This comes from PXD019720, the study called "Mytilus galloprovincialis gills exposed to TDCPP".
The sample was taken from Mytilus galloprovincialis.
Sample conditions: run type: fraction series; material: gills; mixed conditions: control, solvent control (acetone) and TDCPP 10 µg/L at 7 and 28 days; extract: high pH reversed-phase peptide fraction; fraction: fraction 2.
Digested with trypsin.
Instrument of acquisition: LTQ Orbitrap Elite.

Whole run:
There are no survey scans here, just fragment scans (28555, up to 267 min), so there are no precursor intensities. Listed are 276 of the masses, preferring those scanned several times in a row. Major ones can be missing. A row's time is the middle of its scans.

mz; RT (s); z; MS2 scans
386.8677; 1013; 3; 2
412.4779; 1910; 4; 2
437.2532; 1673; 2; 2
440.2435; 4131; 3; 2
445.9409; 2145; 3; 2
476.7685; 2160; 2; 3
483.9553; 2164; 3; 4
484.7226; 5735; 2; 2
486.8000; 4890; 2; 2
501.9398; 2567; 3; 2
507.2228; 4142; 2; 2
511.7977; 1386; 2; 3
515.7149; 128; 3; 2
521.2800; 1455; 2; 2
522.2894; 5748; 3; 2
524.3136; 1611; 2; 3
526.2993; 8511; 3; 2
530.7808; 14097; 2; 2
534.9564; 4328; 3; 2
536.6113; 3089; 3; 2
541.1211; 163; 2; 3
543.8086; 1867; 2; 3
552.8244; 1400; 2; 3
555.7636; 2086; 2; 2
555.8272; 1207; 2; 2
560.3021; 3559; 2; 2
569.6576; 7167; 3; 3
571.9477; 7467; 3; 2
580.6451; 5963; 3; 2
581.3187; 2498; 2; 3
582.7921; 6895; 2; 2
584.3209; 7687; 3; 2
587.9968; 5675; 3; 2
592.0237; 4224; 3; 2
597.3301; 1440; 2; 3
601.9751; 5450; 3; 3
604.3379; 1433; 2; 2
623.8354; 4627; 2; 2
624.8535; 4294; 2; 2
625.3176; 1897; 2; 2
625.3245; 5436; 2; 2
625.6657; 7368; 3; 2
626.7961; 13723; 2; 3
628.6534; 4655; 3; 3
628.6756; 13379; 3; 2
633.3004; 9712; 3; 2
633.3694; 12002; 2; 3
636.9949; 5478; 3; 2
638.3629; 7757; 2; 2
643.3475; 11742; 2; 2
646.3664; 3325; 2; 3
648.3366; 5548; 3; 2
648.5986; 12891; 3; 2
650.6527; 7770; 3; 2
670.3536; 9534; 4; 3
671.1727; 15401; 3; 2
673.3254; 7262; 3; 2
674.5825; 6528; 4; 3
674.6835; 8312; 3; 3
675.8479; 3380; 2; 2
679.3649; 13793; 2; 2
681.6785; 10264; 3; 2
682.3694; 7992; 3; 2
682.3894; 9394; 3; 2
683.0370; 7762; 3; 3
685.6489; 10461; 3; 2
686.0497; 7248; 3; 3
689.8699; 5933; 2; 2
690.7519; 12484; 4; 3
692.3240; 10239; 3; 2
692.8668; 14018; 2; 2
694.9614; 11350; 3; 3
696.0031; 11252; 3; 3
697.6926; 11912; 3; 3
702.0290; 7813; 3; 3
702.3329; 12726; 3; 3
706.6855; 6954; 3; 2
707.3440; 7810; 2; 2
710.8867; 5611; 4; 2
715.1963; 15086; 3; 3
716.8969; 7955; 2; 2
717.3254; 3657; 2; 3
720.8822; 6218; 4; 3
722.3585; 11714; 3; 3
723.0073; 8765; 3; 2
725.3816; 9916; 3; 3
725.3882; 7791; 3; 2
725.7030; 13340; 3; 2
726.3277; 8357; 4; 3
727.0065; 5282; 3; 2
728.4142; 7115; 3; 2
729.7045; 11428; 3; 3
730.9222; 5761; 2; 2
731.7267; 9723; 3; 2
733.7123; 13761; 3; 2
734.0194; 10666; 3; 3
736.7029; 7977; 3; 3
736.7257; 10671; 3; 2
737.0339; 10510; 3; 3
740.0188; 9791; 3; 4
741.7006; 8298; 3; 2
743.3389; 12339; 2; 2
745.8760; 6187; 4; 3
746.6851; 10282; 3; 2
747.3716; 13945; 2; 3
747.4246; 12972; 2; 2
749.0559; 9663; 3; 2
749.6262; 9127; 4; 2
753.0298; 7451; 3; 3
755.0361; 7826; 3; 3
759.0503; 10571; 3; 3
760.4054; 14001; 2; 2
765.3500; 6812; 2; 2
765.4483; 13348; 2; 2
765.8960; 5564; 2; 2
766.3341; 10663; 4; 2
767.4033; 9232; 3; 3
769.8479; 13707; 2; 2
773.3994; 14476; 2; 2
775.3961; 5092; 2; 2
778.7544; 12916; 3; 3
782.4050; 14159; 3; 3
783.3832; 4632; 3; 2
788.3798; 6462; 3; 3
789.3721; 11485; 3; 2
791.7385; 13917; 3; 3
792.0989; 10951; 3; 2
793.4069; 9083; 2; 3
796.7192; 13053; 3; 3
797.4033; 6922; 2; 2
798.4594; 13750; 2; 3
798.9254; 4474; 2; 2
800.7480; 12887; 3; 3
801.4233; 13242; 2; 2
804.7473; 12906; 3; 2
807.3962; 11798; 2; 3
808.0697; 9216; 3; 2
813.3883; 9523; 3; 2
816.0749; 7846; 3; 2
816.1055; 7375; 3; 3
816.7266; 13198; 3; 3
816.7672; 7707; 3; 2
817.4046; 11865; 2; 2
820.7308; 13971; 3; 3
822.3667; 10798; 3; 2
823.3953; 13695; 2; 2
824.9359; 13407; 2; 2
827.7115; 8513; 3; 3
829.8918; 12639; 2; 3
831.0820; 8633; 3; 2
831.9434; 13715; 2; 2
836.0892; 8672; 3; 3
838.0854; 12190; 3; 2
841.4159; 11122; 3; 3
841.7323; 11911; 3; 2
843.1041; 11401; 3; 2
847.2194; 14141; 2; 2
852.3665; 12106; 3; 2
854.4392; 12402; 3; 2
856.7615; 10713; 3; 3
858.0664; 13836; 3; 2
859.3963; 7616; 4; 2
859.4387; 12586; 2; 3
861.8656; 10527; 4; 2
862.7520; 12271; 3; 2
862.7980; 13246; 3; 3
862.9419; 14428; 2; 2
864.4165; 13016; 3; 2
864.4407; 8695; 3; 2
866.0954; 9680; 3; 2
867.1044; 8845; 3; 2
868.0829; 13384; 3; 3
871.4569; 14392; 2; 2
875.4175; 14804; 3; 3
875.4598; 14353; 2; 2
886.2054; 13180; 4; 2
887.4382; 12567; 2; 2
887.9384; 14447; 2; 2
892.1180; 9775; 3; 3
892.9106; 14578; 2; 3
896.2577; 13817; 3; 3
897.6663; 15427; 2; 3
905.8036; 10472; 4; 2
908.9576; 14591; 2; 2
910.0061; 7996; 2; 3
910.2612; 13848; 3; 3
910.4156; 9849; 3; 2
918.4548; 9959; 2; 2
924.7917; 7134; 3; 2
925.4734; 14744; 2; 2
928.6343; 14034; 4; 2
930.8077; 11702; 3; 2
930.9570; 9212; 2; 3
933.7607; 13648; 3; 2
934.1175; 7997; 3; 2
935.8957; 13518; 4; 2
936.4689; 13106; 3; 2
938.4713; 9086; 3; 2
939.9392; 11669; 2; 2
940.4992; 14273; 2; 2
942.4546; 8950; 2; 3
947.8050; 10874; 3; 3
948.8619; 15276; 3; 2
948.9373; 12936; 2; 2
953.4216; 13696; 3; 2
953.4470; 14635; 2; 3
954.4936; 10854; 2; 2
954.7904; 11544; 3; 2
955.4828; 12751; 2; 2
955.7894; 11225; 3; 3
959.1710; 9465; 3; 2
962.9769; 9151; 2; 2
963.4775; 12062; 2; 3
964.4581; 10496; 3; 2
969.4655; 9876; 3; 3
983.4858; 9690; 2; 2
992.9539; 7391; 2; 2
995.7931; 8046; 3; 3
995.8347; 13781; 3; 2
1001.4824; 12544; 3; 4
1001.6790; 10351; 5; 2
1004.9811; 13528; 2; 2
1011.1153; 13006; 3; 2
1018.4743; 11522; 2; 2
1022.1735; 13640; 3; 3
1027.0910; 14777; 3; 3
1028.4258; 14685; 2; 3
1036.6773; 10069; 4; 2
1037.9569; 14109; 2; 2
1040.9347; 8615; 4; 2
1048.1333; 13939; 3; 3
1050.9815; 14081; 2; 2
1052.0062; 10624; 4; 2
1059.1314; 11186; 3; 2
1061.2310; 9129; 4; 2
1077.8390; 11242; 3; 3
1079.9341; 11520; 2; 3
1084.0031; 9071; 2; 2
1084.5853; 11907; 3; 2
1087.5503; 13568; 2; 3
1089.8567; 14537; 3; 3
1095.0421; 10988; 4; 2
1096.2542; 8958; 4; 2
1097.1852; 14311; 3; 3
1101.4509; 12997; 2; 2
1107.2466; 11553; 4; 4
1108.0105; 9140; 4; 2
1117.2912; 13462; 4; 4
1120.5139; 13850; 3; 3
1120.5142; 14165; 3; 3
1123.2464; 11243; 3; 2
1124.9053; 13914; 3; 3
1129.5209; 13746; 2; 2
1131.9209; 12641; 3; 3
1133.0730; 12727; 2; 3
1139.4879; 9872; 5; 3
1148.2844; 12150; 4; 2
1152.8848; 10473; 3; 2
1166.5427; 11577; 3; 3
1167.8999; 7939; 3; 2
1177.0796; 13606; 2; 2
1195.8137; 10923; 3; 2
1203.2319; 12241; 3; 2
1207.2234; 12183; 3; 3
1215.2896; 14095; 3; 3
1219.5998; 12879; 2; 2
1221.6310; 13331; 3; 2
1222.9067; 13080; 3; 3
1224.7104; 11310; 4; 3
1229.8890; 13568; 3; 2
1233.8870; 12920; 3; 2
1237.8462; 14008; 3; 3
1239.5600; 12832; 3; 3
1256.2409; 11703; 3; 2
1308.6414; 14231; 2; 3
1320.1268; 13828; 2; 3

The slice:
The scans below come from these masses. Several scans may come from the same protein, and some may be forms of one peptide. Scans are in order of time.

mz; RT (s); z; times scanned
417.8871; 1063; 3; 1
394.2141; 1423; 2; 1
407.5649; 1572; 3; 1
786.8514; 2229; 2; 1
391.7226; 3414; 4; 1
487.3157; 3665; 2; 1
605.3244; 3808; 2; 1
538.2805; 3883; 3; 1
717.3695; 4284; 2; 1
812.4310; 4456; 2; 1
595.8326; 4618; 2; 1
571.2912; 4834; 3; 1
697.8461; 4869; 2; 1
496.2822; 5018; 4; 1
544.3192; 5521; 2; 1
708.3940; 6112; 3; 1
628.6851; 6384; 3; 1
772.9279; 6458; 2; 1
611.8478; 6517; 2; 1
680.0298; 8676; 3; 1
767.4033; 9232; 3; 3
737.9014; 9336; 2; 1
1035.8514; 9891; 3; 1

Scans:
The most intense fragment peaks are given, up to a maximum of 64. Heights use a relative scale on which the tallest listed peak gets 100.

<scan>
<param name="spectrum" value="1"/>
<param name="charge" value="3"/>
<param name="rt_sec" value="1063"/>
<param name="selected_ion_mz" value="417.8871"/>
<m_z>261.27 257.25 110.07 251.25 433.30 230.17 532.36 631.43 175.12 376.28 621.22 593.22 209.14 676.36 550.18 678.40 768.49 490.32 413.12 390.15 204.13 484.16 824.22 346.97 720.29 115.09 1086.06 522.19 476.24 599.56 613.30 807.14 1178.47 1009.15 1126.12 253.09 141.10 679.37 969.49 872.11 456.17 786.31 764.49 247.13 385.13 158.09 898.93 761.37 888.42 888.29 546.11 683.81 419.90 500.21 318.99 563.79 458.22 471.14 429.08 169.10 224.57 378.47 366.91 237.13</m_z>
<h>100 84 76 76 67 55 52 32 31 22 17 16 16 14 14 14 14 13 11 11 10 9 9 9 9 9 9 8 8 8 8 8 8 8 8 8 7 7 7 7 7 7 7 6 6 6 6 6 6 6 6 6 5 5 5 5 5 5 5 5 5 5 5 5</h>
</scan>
Marked peaks:
| m/z | ion |
|---|---|
| 110.07 | H immonium |
| 230.17 | cleaved tag |
| 376.28 | y1 |
| 390.15 | internal DHH |
| 413.12 | internal C(cam)DH |
| 433.30 | y2 |
| 456.17 | a4 |
| 484.16 | b4 |
| 532.36 | y3 |
| 550.18 | internal C(cam)DHH |
| 593.22 | a5 |
| 621.22 | b5 |
| 631.43 | y4 |
| 720.29 | b6 |
| 768.49 | y5 |
Peptide candidates:
1. AC(cam)DHHVVGK(tmt) [99%]

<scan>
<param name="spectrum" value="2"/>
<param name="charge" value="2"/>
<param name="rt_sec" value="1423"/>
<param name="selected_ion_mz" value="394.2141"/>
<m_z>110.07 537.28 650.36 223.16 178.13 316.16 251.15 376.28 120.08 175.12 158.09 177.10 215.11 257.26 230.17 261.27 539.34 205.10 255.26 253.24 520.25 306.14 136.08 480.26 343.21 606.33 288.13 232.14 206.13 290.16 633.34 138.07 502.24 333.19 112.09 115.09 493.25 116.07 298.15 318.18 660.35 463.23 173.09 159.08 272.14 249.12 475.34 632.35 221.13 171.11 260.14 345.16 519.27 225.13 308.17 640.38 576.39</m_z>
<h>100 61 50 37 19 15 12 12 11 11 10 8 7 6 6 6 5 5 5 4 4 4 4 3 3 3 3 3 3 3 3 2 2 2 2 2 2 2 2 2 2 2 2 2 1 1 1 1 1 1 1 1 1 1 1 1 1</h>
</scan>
Marked peaks:
| m/z | ion |
|---|---|
| 110.07 | H immonium |
| 112.09 | R-NH3 immonium |
| 120.08 | F immonium |
| 158.09 | y1-NH3 |
| 159.08 | internal TG |
| 171.11 | internal LG |
| 175.12 | y1 |
| 177.10 | internal GF-CO |
| 205.10 | internal GF |
| 215.11 | y2-NH3 |
| 221.13 | internal FT-CO |
| 223.16 | a2 |
| 232.14 | y2 |
| 249.12 | internal FT |
| 251.15 | b2 |
| 260.14 | y5-H2O++ |
| 288.13 | internal GFT-H2O |
| 290.16 | b3-H2O |
| 298.15 | b6-H2O++ |
| 306.14 | internal GFT |
| 308.17 | b3 |
| 316.16 | y3-NH3 |
| 318.18 | internal LGF |
| 333.19 | y3 |
| 463.23 | y4-NH3 |
| 480.26 | y4 |
| 519.27 | y5-H2O |
| 520.25 | y5-NH3 |
| 537.28 | y5 |
| 632.35 | y6-H2O |
| 633.34 | y6-NH3 |
| 650.36 | y6 |
Peptide candidates:
1. HLGFTGR [99%]

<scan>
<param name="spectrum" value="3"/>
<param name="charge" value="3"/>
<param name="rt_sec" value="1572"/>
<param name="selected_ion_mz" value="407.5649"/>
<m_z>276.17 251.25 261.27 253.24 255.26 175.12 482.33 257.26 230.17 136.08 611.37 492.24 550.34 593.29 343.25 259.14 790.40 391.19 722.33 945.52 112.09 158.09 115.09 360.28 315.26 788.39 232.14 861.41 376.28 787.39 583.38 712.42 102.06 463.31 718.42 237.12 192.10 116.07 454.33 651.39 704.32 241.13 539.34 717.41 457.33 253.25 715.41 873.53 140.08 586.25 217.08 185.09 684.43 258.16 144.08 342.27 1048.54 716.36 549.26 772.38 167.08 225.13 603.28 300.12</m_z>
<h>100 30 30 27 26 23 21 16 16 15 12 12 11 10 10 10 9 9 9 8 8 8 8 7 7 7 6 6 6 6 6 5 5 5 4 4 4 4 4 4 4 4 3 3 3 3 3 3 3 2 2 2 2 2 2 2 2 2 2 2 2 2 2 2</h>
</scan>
Marked peaks:
| m/z | ion |
|---|---|
| 102.06 | E immonium |
| 112.09 | R-NH3 immonium |
| 158.09 | y1-NH3 |
| 175.12 | y1 |
| 217.08 | internal TD |
| 230.17 | cleaved tag |
| 258.16 | y2-H2O |
| 259.14 | y2-NH3 |
| 276.17 | y2 |
| 315.26 | a1 |
| 343.25 | b1 |
| 391.19 | y3 |
| 482.33 | b2-NH3 |
| 492.24 | y4 |
| 593.29 | y5 |
| 611.37 | b3-NH3 |
| 704.32 | y6-H2O |
| 712.42 | b4-NH3 |
| 722.33 | y6 |
| 861.41 | y7-NH3 |
| 945.52 | b6 |
Peptide candidates:
1. (tmt)-IRETTDTR [99%]

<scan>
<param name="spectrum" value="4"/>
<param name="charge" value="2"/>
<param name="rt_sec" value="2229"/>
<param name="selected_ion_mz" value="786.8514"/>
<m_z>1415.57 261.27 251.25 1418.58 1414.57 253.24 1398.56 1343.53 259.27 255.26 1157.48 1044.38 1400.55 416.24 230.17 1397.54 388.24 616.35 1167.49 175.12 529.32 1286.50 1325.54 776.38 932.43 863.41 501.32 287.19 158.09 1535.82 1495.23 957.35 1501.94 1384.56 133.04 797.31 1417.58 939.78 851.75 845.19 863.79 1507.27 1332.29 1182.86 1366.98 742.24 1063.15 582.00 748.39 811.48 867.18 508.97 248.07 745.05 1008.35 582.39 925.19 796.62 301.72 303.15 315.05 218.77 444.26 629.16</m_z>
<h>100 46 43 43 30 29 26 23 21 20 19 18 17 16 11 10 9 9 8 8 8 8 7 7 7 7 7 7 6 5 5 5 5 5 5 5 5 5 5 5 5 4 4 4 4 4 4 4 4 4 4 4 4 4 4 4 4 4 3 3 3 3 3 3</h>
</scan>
Marked peaks:
| m/z | ion |
|---|---|
| 133.04 | C(cam) immonium |
| 158.09 | y1-NH3 |
| 175.12 | y1 |
| 230.17 | cleaved tag |
| 287.19 | b1 |
| 388.24 | a2 |
| 416.24 | b2 |
| 501.32 | a3 |
| 529.32 | b3 |
| 616.35 | b4 |
| 748.39 | a5 |
| 776.38 | b5 |
| 797.31 | y8 |
| 863.41 | b6 |
| 932.43 | b7-H2O |
| 957.35 | y9 |
| 1044.38 | y10 |
| 1157.48 | y11 |
| 1167.49 | b9 |
| 1286.50 | y12 |
Peptide candidates:
1. (tmt)-GEISC(cam)SSC(cam)GSSGR [99%]

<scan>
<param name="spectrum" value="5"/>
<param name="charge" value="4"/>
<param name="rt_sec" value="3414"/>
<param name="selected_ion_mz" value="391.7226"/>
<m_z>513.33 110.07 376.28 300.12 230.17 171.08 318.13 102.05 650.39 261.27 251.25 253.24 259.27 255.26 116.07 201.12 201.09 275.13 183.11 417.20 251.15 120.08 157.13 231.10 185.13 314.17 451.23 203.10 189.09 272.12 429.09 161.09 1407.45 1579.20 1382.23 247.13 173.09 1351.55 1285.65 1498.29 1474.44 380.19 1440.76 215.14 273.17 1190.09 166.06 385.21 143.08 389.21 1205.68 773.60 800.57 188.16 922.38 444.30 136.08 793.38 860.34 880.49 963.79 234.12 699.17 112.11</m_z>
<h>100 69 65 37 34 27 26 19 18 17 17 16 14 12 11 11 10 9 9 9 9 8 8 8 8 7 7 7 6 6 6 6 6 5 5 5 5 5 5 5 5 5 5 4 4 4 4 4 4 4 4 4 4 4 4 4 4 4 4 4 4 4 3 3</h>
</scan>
Marked peaks:
| m/z | ion |
|---|---|
| 102.05 | E immonium |
| 110.07 | H immonium |
| 157.13 | internal AL-CO |
| 161.09 | a2 |
| 171.08 | b2-H2O |
| 173.09 | internal AE-CO |
| 185.13 | internal AL |
| 189.09 | b2 |
| 201.09 | internal AE |
| 203.10 | internal TE-CO |
| 230.17 | cleaved tag |
| 231.10 | internal TE |
| 247.13 | internal HH-CO |
| 251.15 | internal IH |
| 275.13 | internal HH |
| 300.12 | b3-H2O |
| 314.17 | internal LAE |
| 318.13 | b3 |
| 376.28 | y1 |
| 380.19 | internal EIH |
| 385.21 | internal ALAE |
| 389.21 | a4 |
| 417.20 | b4 |
| 451.23 | internal AEIH |
| 513.33 | y2 |
| 650.39 | y3 |
Peptide candidates:
1. STEVALAEIHHK(tmt) [99%]

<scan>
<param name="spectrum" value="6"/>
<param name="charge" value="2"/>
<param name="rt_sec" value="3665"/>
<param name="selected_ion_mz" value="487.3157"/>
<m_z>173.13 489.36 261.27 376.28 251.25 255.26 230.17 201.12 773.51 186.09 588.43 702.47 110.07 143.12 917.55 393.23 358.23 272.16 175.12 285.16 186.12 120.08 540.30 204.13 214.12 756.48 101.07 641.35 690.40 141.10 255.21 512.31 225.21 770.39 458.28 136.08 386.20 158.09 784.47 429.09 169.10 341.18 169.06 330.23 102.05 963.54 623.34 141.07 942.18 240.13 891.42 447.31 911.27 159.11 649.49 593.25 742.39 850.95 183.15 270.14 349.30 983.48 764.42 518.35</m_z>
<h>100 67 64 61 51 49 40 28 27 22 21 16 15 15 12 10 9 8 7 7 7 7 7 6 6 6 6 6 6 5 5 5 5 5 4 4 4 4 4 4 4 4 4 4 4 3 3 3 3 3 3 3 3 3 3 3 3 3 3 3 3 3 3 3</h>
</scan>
Marked peaks:
| m/z | ion |
|---|---|
| 158.09 | internal AN-CO |
| 173.13 | a2 |
| 186.09 | internal AN |
| 186.12 | internal NV-CO |
| 201.12 | b2 |
| 214.12 | internal NV |
| 230.17 | cleaved tag |
| 272.16 | b3 |
| 285.16 | internal VAN |
| 376.28 | y1 |
| 386.20 | b4 |
| 489.36 | y2 |
| 588.43 | y3 |
| 702.47 | y4 |
| 756.48 | y5-NH3 |
| 773.51 | y5 |
Peptide candidates:
1. TVANVIK(tmt) [98%]

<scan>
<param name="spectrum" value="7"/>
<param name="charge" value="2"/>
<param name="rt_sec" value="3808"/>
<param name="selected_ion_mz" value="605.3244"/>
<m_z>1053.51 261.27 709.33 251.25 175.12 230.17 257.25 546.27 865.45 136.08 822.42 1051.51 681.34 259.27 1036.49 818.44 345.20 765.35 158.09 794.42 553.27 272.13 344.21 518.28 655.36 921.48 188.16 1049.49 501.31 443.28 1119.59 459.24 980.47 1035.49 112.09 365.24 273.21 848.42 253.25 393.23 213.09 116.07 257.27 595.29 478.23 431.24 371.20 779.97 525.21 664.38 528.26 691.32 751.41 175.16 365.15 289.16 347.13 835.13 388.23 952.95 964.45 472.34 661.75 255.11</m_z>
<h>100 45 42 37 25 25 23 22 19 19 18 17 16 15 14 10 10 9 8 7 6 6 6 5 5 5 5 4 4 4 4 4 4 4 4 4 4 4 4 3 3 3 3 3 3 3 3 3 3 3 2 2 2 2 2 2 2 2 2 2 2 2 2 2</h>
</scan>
Marked peaks:
| m/z | ion |
|---|---|
| 112.09 | R-NH3 immonium |
| 136.08 | Y immonium |
| 158.09 | y1-NH3 |
| 175.12 | y1 |
| 230.17 | cleaved tag |
| 272.13 | y2-NH3 |
| 289.16 | y2 |
| 345.20 | b1 |
| 347.13 | internal NSY-H2O |
| 365.15 | internal NSY |
| 371.20 | y3-NH3 |
| 388.23 | y3 |
| 431.24 | a2 |
| 459.24 | b2 |
| 478.23 | internal NSYI |
| 501.31 | y4 |
| 518.28 | a3 |
| 528.26 | b3-H2O |
| 546.27 | b3 |
| 664.38 | y5 |
| 681.34 | a4 |
| 691.32 | b4-H2O |
| 709.33 | b4 |
| 751.41 | y6 |
| 794.42 | a5 |
| 822.42 | b5 |
| 848.42 | y7-NH3 |
| 865.45 | y7 |
| 921.48 | b6 |
Peptide candidates:
1. (tmt)-DNSYIVNR [99%]

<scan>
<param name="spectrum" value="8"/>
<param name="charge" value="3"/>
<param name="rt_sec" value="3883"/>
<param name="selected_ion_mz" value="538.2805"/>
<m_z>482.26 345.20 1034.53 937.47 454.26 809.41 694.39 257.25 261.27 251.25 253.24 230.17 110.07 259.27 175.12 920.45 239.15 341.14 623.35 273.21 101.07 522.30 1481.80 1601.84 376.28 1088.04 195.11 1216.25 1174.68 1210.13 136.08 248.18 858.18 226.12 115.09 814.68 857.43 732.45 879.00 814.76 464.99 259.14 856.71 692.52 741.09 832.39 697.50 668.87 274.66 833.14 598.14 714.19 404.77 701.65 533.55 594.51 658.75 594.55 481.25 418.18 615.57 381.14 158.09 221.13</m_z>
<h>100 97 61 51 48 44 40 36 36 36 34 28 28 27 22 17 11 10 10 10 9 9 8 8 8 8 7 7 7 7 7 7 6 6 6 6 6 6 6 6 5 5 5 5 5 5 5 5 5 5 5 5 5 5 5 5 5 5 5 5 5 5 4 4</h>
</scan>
Marked peaks:
| m/z | ion |
|---|---|
| 101.07 | Q immonium |
| 110.07 | H immonium |
| 158.09 | y1-NH3 |
| 175.12 | y1 |
| 195.11 | internal PP |
| 226.12 | internal PQ |
| 230.17 | cleaved tag |
| 259.14 | y2-NH3 |
| 341.14 | internal PQD |
| 345.20 | b1 |
| 454.26 | a2 |
| 482.26 | b2 |
| 522.30 | y4 |
| 623.35 | y5 |
| 694.39 | y6 |
| 809.41 | y7 |
| 920.45 | y8-NH3 |
| 937.47 | y8 |
| 1034.53 | y9 |
Peptide candidates:
1. (tmt)-DHPPQDATFVTR [99%]

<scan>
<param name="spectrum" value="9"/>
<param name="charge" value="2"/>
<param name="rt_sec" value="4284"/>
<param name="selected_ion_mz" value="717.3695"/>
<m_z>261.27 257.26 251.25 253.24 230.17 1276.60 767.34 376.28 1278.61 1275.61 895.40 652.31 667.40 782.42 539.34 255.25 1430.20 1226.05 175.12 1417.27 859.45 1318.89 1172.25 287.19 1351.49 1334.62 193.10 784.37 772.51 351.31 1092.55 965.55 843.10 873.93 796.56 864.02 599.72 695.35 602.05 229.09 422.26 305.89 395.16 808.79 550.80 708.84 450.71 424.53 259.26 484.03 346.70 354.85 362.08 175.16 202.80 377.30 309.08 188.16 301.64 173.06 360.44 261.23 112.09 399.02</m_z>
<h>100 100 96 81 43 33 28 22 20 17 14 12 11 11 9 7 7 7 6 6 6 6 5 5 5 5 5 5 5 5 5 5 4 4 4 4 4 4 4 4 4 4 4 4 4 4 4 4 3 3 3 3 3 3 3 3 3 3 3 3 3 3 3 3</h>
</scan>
Marked peaks:
| m/z | ion |
|---|---|
| 230.17 | cleaved tag |
| 287.19 | b1 |
| 376.28 | y1 |
| 422.26 | a2 |
| 539.34 | y2 |
| 652.31 | b4 |
| 667.40 | y3 |
| 767.34 | b5 |
| 782.42 | y4 |
| 895.40 | b6 |
Peptide candidates:
1. (tmt)-GYSDDQYK(tmt) [90%]

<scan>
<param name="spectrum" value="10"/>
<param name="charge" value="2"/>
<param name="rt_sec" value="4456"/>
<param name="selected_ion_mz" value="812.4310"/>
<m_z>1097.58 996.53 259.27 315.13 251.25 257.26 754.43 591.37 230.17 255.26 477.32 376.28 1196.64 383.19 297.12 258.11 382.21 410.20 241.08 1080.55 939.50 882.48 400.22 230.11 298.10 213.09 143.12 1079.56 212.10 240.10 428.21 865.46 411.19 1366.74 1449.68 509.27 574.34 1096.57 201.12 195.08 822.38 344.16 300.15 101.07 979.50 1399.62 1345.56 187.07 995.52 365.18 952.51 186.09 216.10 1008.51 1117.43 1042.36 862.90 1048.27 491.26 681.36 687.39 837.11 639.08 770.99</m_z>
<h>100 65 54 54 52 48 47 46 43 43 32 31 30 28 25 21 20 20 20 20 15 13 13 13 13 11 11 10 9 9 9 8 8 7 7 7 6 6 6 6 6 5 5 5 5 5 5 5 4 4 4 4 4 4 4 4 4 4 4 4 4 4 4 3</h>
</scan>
Marked peaks:
| m/z | ion |
|---|---|
| 101.07 | a1 |
| 186.09 | internal GQ |
| 187.07 | internal EG |
| 201.12 | internal VT |
| 216.10 | internal NT |
| 230.11 | a2 |
| 230.17 | cleaved tag |
| 240.10 | b2-H2O |
| 241.08 | b2-NH3 |
| 258.11 | b2 |
| 297.12 | b3-H2O |
| 298.10 | b3-NH3 |
| 300.15 | internal EGL |
| 315.13 | b3 |
| 344.16 | internal TGGQ |
| 376.28 | y1 |
| 400.22 | a4 |
| 410.20 | b4-H2O |
| 411.19 | b4-NH3 |
| 428.21 | b4 |
| 477.32 | y2 |
| 509.27 | b5-H2O |
| 574.34 | y3-NH3 |
| 591.37 | y3 |
| 754.43 | y4 |
| 865.46 | y5-NH3 |
| 882.48 | y5 |
| 939.50 | y6 |
| 979.50 | y7-NH3 |
| 996.53 | y7 |
| 1079.56 | y8-H2O |
| 1080.55 | y8-NH3 |
| 1097.58 | y8 |
| 1196.64 | y9 |
| 1366.74 | y11 |
Peptide candidates:
1. QEGLVTGGQYNTK(tmt) [99%]

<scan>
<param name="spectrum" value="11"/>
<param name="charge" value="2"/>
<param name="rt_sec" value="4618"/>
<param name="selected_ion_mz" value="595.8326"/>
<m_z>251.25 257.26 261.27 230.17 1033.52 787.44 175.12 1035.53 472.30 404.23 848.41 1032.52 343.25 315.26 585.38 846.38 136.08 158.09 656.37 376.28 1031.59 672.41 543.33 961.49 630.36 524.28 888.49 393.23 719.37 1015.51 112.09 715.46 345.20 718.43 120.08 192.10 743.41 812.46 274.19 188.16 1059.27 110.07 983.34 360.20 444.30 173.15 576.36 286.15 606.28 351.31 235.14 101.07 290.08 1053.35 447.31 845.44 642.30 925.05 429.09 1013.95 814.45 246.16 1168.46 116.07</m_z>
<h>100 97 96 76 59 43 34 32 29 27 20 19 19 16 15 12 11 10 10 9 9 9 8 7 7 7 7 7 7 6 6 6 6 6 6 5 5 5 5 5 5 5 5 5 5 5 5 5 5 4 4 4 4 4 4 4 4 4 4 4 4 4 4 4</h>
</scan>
Marked peaks:
| m/z | ion |
|---|---|
| 101.07 | Q immonium |
| 112.09 | R-NH3 immonium |
| 158.09 | y1-NH3 |
| 175.12 | y1 |
| 230.17 | cleaved tag |
| 286.15 | y2-NH3 |
| 315.26 | a1 |
| 343.25 | b1 |
| 404.23 | y3 |
| 444.30 | a2 |
| 472.30 | b2 |
| 585.38 | b3 |
| 606.28 | y5 |
| 672.41 | b4 |
| 719.37 | y6 |
| 787.44 | b5 |
| 848.41 | y7 |
| 888.49 | b6 |
Peptide candidates:
1. (tmt)-IEISDTQR [99%]

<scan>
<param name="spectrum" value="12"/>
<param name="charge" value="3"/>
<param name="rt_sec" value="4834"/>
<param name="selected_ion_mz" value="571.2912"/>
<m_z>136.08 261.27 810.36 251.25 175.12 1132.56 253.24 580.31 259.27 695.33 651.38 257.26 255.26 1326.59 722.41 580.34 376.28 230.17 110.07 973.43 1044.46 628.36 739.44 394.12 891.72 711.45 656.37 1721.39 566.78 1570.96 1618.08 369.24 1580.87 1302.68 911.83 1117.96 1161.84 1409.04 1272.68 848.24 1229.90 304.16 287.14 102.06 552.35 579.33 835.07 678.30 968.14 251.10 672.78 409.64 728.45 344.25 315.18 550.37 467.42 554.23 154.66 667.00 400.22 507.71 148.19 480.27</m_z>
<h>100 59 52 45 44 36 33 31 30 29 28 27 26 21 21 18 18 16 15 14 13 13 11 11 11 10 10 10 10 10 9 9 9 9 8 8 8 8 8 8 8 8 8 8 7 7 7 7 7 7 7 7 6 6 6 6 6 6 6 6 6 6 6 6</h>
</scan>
Marked peaks:
| m/z | ion |
|---|---|
| 102.06 | E immonium |
| 136.08 | Y immonium |
| 175.12 | y1 |
| 230.17 | cleaved tag |
| 287.14 | y2-NH3 |
| 304.16 | y2 |
| 394.12 | internal YDD |
| 400.22 | y3-NH3 |
| 566.78 | b9++ |
| 580.31 | y4 |
| 580.34 | b4-NH3 |
| 651.38 | b5-NH3 |
| 678.30 | y5-NH3 |
| 695.33 | y5 |
| 711.45 | a6 |
| 722.41 | b6-NH3 |
| 739.44 | b6 |
| 810.36 | y6 |
| 973.43 | y7 |
| 1044.46 | y8 |
| 1132.56 | b9 |
| 1326.59 | y12 |
Peptide candidates:
1. (tmt)-RPGGAAYDDYLER [99%]

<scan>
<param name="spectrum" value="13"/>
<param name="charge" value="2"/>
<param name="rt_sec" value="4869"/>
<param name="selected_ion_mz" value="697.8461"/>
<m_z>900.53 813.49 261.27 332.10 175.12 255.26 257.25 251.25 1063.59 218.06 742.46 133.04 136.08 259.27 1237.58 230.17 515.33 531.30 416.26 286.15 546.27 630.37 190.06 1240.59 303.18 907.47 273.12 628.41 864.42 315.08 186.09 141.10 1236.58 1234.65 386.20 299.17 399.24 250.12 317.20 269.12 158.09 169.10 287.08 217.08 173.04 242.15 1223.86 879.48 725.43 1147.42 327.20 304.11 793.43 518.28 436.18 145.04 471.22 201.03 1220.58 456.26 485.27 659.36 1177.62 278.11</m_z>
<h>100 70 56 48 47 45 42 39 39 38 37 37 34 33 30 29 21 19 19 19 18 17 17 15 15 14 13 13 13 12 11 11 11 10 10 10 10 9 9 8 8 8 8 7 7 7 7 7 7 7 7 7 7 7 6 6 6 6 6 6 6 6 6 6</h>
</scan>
Marked peaks:
| m/z | ion |
|---|---|
| 133.04 | a1 |
| 136.08 | Y immonium |
| 158.09 | y1-NH3 |
| 175.12 | y1 |
| 186.09 | internal AN |
| 190.06 | a2 |
| 218.06 | b2 |
| 242.15 | internal IQ |
| 250.12 | internal NY-CO |
| 273.12 | internal SAN |
| 278.11 | internal NY |
| 286.15 | y2-NH3 |
| 299.17 | internal ANL |
| 303.18 | y2 |
| 304.11 | a3 |
| 315.08 | b3-NH3 |
| 327.20 | internal NLV |
| 332.10 | b3 |
| 386.20 | internal SANL |
| 399.24 | y3-NH3 |
| 416.26 | y3 |
| 436.18 | internal NYSA |
| 515.33 | y4 |
| 628.41 | y5 |
| 725.43 | y6-NH3 |
| 742.46 | y6 |
| 813.49 | y7 |
| 900.53 | y8 |
| 1063.59 | y9 |
| 1177.62 | y10 |
| 1220.58 | b11 |
| 1234.65 | y11 |
Peptide candidates:
1. C(cam)GNYSANLVIQR [99%]

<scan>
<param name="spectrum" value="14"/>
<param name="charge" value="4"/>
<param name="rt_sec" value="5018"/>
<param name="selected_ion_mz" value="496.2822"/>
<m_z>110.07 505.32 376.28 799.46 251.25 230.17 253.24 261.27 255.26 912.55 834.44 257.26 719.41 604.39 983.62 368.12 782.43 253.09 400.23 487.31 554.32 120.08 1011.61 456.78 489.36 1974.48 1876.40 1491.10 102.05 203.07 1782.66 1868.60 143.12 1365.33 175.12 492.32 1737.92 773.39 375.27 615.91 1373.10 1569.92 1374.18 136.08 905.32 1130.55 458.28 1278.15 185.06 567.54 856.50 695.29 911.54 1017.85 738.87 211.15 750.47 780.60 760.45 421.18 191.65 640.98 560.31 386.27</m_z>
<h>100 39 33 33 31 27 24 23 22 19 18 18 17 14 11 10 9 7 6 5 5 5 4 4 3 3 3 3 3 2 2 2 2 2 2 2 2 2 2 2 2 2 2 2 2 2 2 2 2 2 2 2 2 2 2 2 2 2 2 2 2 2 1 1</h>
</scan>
Marked peaks:
| m/z | ion |
|---|---|
| 102.05 | E immonium |
| 110.07 | H immonium |
| 230.17 | cleaved tag |
| 253.09 | internal HD |
| 368.12 | internal HDD |
| 376.28 | y1 |
| 386.27 | b1 |
| 400.23 | b5++ |
| 456.78 | b6++ |
| 487.31 | y2-H2O |
| 505.32 | y2 |
| 554.32 | b3-NH3 |
| 604.39 | y3 |
| 719.41 | y4 |
| 782.43 | b5-NH3 |
| 799.46 | b5 |
| 834.44 | y5 |
| 912.55 | b6 |
| 983.62 | a7 |
| 1011.61 | b7 |
Peptide candidates:
1. (tmt)-RQGIDLVHDDVEK(tmt) [99%]

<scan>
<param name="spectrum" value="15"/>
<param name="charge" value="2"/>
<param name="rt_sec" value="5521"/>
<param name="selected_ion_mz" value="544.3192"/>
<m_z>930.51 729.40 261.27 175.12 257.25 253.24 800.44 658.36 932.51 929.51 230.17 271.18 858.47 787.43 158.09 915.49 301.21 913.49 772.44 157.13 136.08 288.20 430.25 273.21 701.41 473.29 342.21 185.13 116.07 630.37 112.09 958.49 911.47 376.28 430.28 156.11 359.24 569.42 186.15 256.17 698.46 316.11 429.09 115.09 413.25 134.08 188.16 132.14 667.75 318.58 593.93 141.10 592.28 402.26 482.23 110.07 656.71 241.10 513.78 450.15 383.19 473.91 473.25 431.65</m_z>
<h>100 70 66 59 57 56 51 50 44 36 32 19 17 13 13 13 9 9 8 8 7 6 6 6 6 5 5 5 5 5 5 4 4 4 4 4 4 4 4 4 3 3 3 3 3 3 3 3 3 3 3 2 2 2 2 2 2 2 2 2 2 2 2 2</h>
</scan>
Marked peaks:
| m/z | ion |
|---|---|
| 112.09 | R-NH3 immonium |
| 158.09 | y1-NH3 |
| 175.12 | y1 |
| 230.17 | cleaved tag |
| 256.17 | internal IAA |
| 271.18 | y2-NH3 |
| 273.21 | a1 |
| 288.20 | y2 |
| 301.21 | b1 |
| 342.21 | y3-NH3 |
| 359.24 | y3 |
| 402.26 | a2 |
| 413.25 | y4-NH3 |
| 430.25 | b2 |
| 430.28 | y4 |
| 630.37 | a4 |
| 658.36 | b4 |
| 701.41 | a5 |
| 729.40 | b5 |
| 772.44 | a6 |
| 787.43 | y7 |
| 800.44 | b6 |
Peptide candidates:
1. (tmt)-AEDIAALR [90%]

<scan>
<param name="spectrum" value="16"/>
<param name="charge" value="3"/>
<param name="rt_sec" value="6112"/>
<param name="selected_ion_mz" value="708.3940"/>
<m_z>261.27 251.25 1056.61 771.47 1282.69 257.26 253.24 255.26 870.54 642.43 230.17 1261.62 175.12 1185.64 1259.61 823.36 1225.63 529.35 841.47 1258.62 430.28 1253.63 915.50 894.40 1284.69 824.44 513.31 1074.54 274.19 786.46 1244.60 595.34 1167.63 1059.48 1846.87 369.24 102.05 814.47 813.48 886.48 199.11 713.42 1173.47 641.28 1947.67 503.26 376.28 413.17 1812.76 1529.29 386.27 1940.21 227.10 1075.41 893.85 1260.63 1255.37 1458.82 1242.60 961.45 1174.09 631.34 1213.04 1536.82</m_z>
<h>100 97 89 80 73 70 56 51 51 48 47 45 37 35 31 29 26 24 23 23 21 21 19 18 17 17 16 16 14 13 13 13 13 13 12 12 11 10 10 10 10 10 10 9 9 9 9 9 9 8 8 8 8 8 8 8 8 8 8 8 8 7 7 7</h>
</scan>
Marked peaks:
| m/z | ion |
|---|---|
| 102.05 | E immonium |
| 175.12 | y1 |
| 230.17 | cleaved tag |
| 274.19 | y2 |
| 386.27 | b1 |
| 413.17 | internal PEGE |
| 430.28 | y4 |
| 529.35 | y5 |
| 595.34 | b3-NH3 |
| 641.28 | internal PEGEVE |
| 642.43 | y6 |
| 713.42 | b4 |
| 771.47 | y7 |
| 813.48 | a5 |
| 824.44 | b5-NH3 |
| 841.47 | b5 |
| 870.54 | y8 |
| 1056.61 | y10 |
| 1167.63 | y11-H2O |
| 1185.64 | y11 |
| 1225.63 | a9 |
| 1253.63 | b9 |
| 1282.69 | y12 |
Peptide candidates:
1. (tmt)-RPETQPEGEVEIVGVVR [99%]

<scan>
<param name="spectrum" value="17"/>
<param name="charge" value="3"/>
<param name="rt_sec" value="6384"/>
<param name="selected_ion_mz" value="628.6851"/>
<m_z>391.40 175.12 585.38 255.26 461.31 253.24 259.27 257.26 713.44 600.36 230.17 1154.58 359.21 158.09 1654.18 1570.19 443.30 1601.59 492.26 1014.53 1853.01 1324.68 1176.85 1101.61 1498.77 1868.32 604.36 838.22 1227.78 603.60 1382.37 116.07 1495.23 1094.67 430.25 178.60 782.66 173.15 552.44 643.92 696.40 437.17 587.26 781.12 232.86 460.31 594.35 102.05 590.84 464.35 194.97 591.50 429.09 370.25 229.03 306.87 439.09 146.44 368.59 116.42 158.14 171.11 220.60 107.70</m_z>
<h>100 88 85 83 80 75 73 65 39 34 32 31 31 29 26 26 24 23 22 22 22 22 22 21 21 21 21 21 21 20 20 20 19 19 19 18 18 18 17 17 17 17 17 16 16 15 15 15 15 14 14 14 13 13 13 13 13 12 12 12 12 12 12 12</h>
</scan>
Marked peaks:
| m/z | ion |
|---|---|
| 102.05 | E immonium |
| 158.09 | y1-NH3 |
| 175.12 | y1 |
| 230.17 | cleaved tag |
| 359.21 | b1 |
| 370.25 | y3-NH3 |
| 430.25 | b2 |
| 585.38 | y5 |
| 600.36 | b4 |
| 696.40 | y6-H2O |
| 713.44 | b5 |
| 1014.53 | b8 |
| 1154.58 | y10-NH3 |
| 1324.68 | y12-NH3 |
Peptide candidates:
1. (tmt)-EALGLEGDREPTVLR [99%]

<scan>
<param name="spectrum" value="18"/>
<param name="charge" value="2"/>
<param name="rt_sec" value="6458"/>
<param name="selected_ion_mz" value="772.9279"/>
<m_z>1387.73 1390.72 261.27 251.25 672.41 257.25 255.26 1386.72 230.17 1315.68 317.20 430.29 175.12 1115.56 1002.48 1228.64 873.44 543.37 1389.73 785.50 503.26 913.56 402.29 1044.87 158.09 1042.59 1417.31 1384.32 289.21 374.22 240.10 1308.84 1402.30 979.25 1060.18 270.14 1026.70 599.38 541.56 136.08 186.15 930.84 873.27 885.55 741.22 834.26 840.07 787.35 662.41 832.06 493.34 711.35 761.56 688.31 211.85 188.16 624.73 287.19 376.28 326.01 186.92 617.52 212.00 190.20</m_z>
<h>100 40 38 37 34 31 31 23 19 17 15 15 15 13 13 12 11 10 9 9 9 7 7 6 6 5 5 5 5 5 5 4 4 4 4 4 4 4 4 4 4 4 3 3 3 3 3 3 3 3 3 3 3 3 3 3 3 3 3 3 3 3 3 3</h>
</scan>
Marked peaks:
| m/z | ion |
|---|---|
| 158.09 | y1-NH3 |
| 175.12 | y1 |
| 230.17 | cleaved tag |
| 289.21 | a1 |
| 317.20 | b1 |
| 374.22 | y3 |
| 402.29 | a2 |
| 430.29 | b2 |
| 503.26 | y4 |
| 543.37 | b3 |
| 672.41 | b4 |
| 785.50 | b5 |
| 873.44 | y7 |
| 885.55 | a6 |
| 913.56 | b6 |
| 1002.48 | y8 |
| 1042.59 | b7 |
| 1115.56 | y9 |
| 1228.64 | y10 |
Peptide candidates:
1. (tmt)-SLIEIQEEQAR [99%]

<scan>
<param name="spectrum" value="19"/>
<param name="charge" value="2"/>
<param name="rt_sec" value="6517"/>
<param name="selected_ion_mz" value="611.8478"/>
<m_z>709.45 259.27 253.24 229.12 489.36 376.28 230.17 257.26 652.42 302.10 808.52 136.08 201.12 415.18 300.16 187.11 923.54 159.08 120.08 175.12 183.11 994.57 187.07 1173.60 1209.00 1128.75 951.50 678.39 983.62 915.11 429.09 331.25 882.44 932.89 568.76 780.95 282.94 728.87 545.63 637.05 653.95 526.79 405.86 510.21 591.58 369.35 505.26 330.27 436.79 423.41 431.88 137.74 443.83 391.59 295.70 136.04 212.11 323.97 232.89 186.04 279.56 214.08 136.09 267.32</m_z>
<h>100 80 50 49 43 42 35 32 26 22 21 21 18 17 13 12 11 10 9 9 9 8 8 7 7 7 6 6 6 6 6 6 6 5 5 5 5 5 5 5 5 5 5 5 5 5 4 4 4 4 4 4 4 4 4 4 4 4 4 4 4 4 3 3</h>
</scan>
Marked peaks:
| m/z | ion |
|---|---|
| 136.08 | Y immonium |
| 159.08 | internal DA-CO |
| 187.07 | internal DA |
| 201.12 | a2 |
| 229.12 | b2 |
| 230.17 | cleaved tag |
| 300.16 | b3 |
| 302.10 | internal DAD |
| 376.28 | y1 |
| 415.18 | b4 |
| 489.36 | y2 |
| 652.42 | y3 |
| 709.45 | y4 |
| 808.52 | y5 |
| 923.54 | y6 |
| 994.57 | y7 |
Peptide candidates:
1. LDADVGYLK(tmt) [99%]

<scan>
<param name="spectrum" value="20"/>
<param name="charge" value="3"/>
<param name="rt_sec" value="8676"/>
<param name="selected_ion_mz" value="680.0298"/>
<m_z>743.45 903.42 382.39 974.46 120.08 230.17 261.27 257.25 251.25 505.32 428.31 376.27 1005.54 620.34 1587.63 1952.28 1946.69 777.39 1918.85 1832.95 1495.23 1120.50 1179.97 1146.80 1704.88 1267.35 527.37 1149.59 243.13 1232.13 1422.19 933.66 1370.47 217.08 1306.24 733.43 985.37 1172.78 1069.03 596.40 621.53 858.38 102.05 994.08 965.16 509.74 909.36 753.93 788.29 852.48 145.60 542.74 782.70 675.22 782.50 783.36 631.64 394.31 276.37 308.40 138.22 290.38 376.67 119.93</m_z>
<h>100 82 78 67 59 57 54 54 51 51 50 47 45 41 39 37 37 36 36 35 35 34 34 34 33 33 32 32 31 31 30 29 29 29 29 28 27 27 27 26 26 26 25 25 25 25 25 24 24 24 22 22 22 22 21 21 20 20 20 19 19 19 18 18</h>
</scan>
Marked peaks:
| m/z | ion |
|---|---|
| 102.05 | E immonium |
| 120.08 | F immonium |
| 230.17 | cleaved tag |
| 376.27 | y1 |
| 428.31 | b2 |
| 505.32 | y2 |
| 527.37 | b3 |
| 596.40 | b4-H2O |
| 620.34 | y3 |
| 733.43 | y4 |
| 743.45 | b5 |
| 1005.54 | b7 |
Peptide candidates:
1. (tmt)-VVVSEFDQGDLDEK(tmt) [99%]

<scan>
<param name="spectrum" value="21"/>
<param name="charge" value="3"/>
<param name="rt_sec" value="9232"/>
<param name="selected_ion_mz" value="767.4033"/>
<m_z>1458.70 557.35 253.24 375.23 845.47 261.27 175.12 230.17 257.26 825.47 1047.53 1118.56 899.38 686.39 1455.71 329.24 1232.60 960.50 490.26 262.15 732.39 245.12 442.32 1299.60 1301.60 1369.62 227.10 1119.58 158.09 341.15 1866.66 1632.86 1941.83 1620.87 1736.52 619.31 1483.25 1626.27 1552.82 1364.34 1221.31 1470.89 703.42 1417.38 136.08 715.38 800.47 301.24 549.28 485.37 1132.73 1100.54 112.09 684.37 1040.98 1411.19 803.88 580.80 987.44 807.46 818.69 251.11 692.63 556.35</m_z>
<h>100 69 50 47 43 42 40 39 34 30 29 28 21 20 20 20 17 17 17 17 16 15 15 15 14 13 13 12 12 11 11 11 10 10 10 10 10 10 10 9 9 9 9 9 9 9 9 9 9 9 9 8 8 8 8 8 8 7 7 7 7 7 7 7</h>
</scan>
Marked peaks:
| m/z | ion |
|---|---|
| 112.09 | R-NH3 immonium |
| 158.09 | y1-NH3 |
| 175.12 | y1 |
| 227.10 | internal PE |
| 230.17 | cleaved tag |
| 245.12 | y2-NH3 |
| 262.15 | y2 |
| 301.24 | a1 |
| 329.24 | b1 |
| 341.15 | internal PEN |
| 375.23 | y3 |
| 442.32 | b2 |
| 490.26 | y4 |
| 557.35 | b3 |
| 619.31 | y5 |
| 686.39 | b4 |
| 732.39 | y6 |
| 825.47 | b5-NH3 |
| 845.47 | y7 |
| 960.50 | y8 |
| 1047.53 | y9 |
| 1118.56 | y10 |
| 1232.60 | y11 |
| 1455.71 | b11 |
| 1458.70 | y13 |
Peptide candidates:
1. (tmt)-VLDERPENASDIIEDISR [99%]

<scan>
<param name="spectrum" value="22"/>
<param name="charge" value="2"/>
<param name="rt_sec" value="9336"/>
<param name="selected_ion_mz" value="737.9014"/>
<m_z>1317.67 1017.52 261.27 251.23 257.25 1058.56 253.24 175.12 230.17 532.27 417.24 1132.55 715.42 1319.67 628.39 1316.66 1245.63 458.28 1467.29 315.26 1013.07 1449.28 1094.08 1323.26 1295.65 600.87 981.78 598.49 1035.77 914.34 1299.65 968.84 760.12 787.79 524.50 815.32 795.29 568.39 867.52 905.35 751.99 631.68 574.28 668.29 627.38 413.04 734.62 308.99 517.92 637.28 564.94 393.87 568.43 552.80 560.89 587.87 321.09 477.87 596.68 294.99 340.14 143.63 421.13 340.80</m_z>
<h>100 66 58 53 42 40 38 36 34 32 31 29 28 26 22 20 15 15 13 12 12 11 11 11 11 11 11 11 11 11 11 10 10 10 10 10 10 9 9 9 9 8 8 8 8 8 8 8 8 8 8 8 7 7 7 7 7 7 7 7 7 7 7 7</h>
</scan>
Marked peaks:
| m/z | ion |
|---|---|
| 175.12 | y1 |
| 230.17 | cleaved tag |
| 315.26 | a1 |
| 417.24 | y3 |
| 458.28 | b2 |
| 532.27 | y4 |
| 628.39 | b4 |
| 715.42 | b5 |
| 1017.52 | y9 |
| 1058.56 | b8 |
| 1132.55 | y10 |
Peptide candidates:
1. (tmt)-IDGLSLDDIER [95%]

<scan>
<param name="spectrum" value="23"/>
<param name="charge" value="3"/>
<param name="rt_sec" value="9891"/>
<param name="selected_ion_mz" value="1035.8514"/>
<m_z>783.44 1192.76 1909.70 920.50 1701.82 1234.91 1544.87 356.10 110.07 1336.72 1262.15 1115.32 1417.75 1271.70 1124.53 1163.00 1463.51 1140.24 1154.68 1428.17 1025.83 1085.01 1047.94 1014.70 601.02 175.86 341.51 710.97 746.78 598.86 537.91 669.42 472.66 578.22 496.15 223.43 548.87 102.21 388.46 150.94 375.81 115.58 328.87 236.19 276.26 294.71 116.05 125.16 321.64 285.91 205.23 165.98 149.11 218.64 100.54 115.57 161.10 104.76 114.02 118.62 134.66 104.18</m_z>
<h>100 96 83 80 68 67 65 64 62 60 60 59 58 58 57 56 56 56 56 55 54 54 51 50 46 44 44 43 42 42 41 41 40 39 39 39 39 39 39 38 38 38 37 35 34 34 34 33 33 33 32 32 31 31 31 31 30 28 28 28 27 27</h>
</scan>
Marked peaks:
| m/z | ion |
|---|---|
| 110.07 | H immonium |
| 783.44 | b5 |
| 920.50 | b6 |
| 1085.01 | y18-NH3++ |
| 1271.70 | y9 |
| 1701.82 | b14-H2O |
Peptide candidates:
1. (tmt)-VLPDEHVIDQGDDGDNFYVIDSGK(tmt) [60%]
2. anything else [40%]

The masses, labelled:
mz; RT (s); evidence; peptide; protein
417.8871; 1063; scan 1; AC(cam)DHHVVGK(tmt); Cathepsin B-like cysteine proteinase (A0A8B6DHE3)
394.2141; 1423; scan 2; HLGFTGR; Tektin (A0A8B6HQ37)
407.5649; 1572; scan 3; (tmt)-IRETTDTR; Tektin (A0A8B6HQ37)
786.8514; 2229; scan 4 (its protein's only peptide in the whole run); (tmt)-GEISC(cam)SSC(cam)GSSGR; Uncharacterized protein (A0A8B6FQ83) (rests on one peptide)
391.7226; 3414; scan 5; STEVALAEIHHK(tmt); Radial spoke head protein 4A (A0A8B6FT60)
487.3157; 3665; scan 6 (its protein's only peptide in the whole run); TVANVIK(tmt); T-complex protein 1 subunit epsilon (A0A8B6BGH3) (rests on one peptide)
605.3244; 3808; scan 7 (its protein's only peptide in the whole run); (tmt)-DNSYIVNR; Uncharacterized protein (A0A8B6DBQ6) (rests on one peptide)
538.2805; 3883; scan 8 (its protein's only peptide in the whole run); (tmt)-DHPPQDATFVTR; Blast:Alpha-protein kinase vwkA (A0A8B6BSJ9) (rests on one peptide)
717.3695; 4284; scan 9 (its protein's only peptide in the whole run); (tmt)-GYSDDQYK(tmt); Uncharacterized protein (A0A8B6BME3) (rests on one peptide)
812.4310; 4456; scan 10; QEGLVTGGQYNTK(tmt); Cathepsin B-like cysteine proteinase (A0A8B6DHE3)
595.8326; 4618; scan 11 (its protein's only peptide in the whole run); (tmt)-IEISDTQR; Solute carrier family 13 (Sodium-dependent dicarboxylate transporter), member 2/3/5 (A0A8B6BYI2) (rests on one peptide)
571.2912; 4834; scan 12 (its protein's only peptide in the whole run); (tmt)-RPGGAAYDDYLER; Phosphorylated CTD-interacting factor 1 (A0A8B6FCD3) (rests on one peptide)
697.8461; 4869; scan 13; C(cam)GNYSANLVIQR; Adenosine kinase (A0A8B6EPD4)
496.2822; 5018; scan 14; (tmt)-RQGIDLVHDDVEK(tmt); Tektin (A0A8B6HQ37)
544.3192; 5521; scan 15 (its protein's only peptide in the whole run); (tmt)-AEDIAALR; Myosin XVIII (A0A8B6FHP7) (rests on one peptide)
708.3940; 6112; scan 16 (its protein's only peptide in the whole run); (tmt)-RPETQPEGEVEIVGVVR; SURF1-like protein (A0A8B6D316) (rests on one peptide)
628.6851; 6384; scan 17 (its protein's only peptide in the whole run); (tmt)-EALGLEGDREPTVLR; Uncharacterized protein (A0A8B6FZC1) (rests on one peptide)
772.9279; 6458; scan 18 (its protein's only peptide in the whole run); (tmt)-SLIEIQEEQAR; PERQ amino acid-rich with GYF domain-containing protein (A0A8B6E2A2) (rests on one peptide)
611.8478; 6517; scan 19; LDADVGYLK(tmt); Link domain-containing protein (A0A8B6BRW7)
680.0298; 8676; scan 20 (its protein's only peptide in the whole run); (tmt)-VVVSEFDQGDLDEK(tmt); Sepiapterin reductase (A0A8B6H4Y6) (rests on one peptide)
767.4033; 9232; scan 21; (tmt)-VLDERPENASDIIEDISR; Radial spoke head protein 4A (A0A8B6FT60)
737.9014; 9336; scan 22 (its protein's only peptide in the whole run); (tmt)-IDGLSLDDIER; Ubiquitin-like domain-containing protein (A0A8B6BF37) (rests on one peptide)
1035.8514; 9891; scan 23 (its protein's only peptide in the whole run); (tmt)-VLPDEHVIDQGDDGDNFYVIDSGK(tmt) (uncertain); cAMP-dependent protein kinase type II regulatory subunit (A0A8B6DC74), if the peptide is right (rests on one peptide)

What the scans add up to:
- Scans 1 and 10: 2 peptides of Cathepsin B-like cysteine proteinase (MGAL_10B076451, A0A8B6DHE3). These scans cover residues 167-179 and 189-197 of its 337 residues.
- Scans 2, 3 and 14: 3 peptides of Tektin (MGAL_10B037938, A0A8B6HQ37). These scans cover residues 60-66, 199-211 and 345-352 of its 489 residues.
- Scans 5 and 21: 2 peptides of Radial spoke head protein 4A (MGAL_10B056313, A0A8B6FT60). These scans cover residues 48-65 and 86-97 of its 528 residues.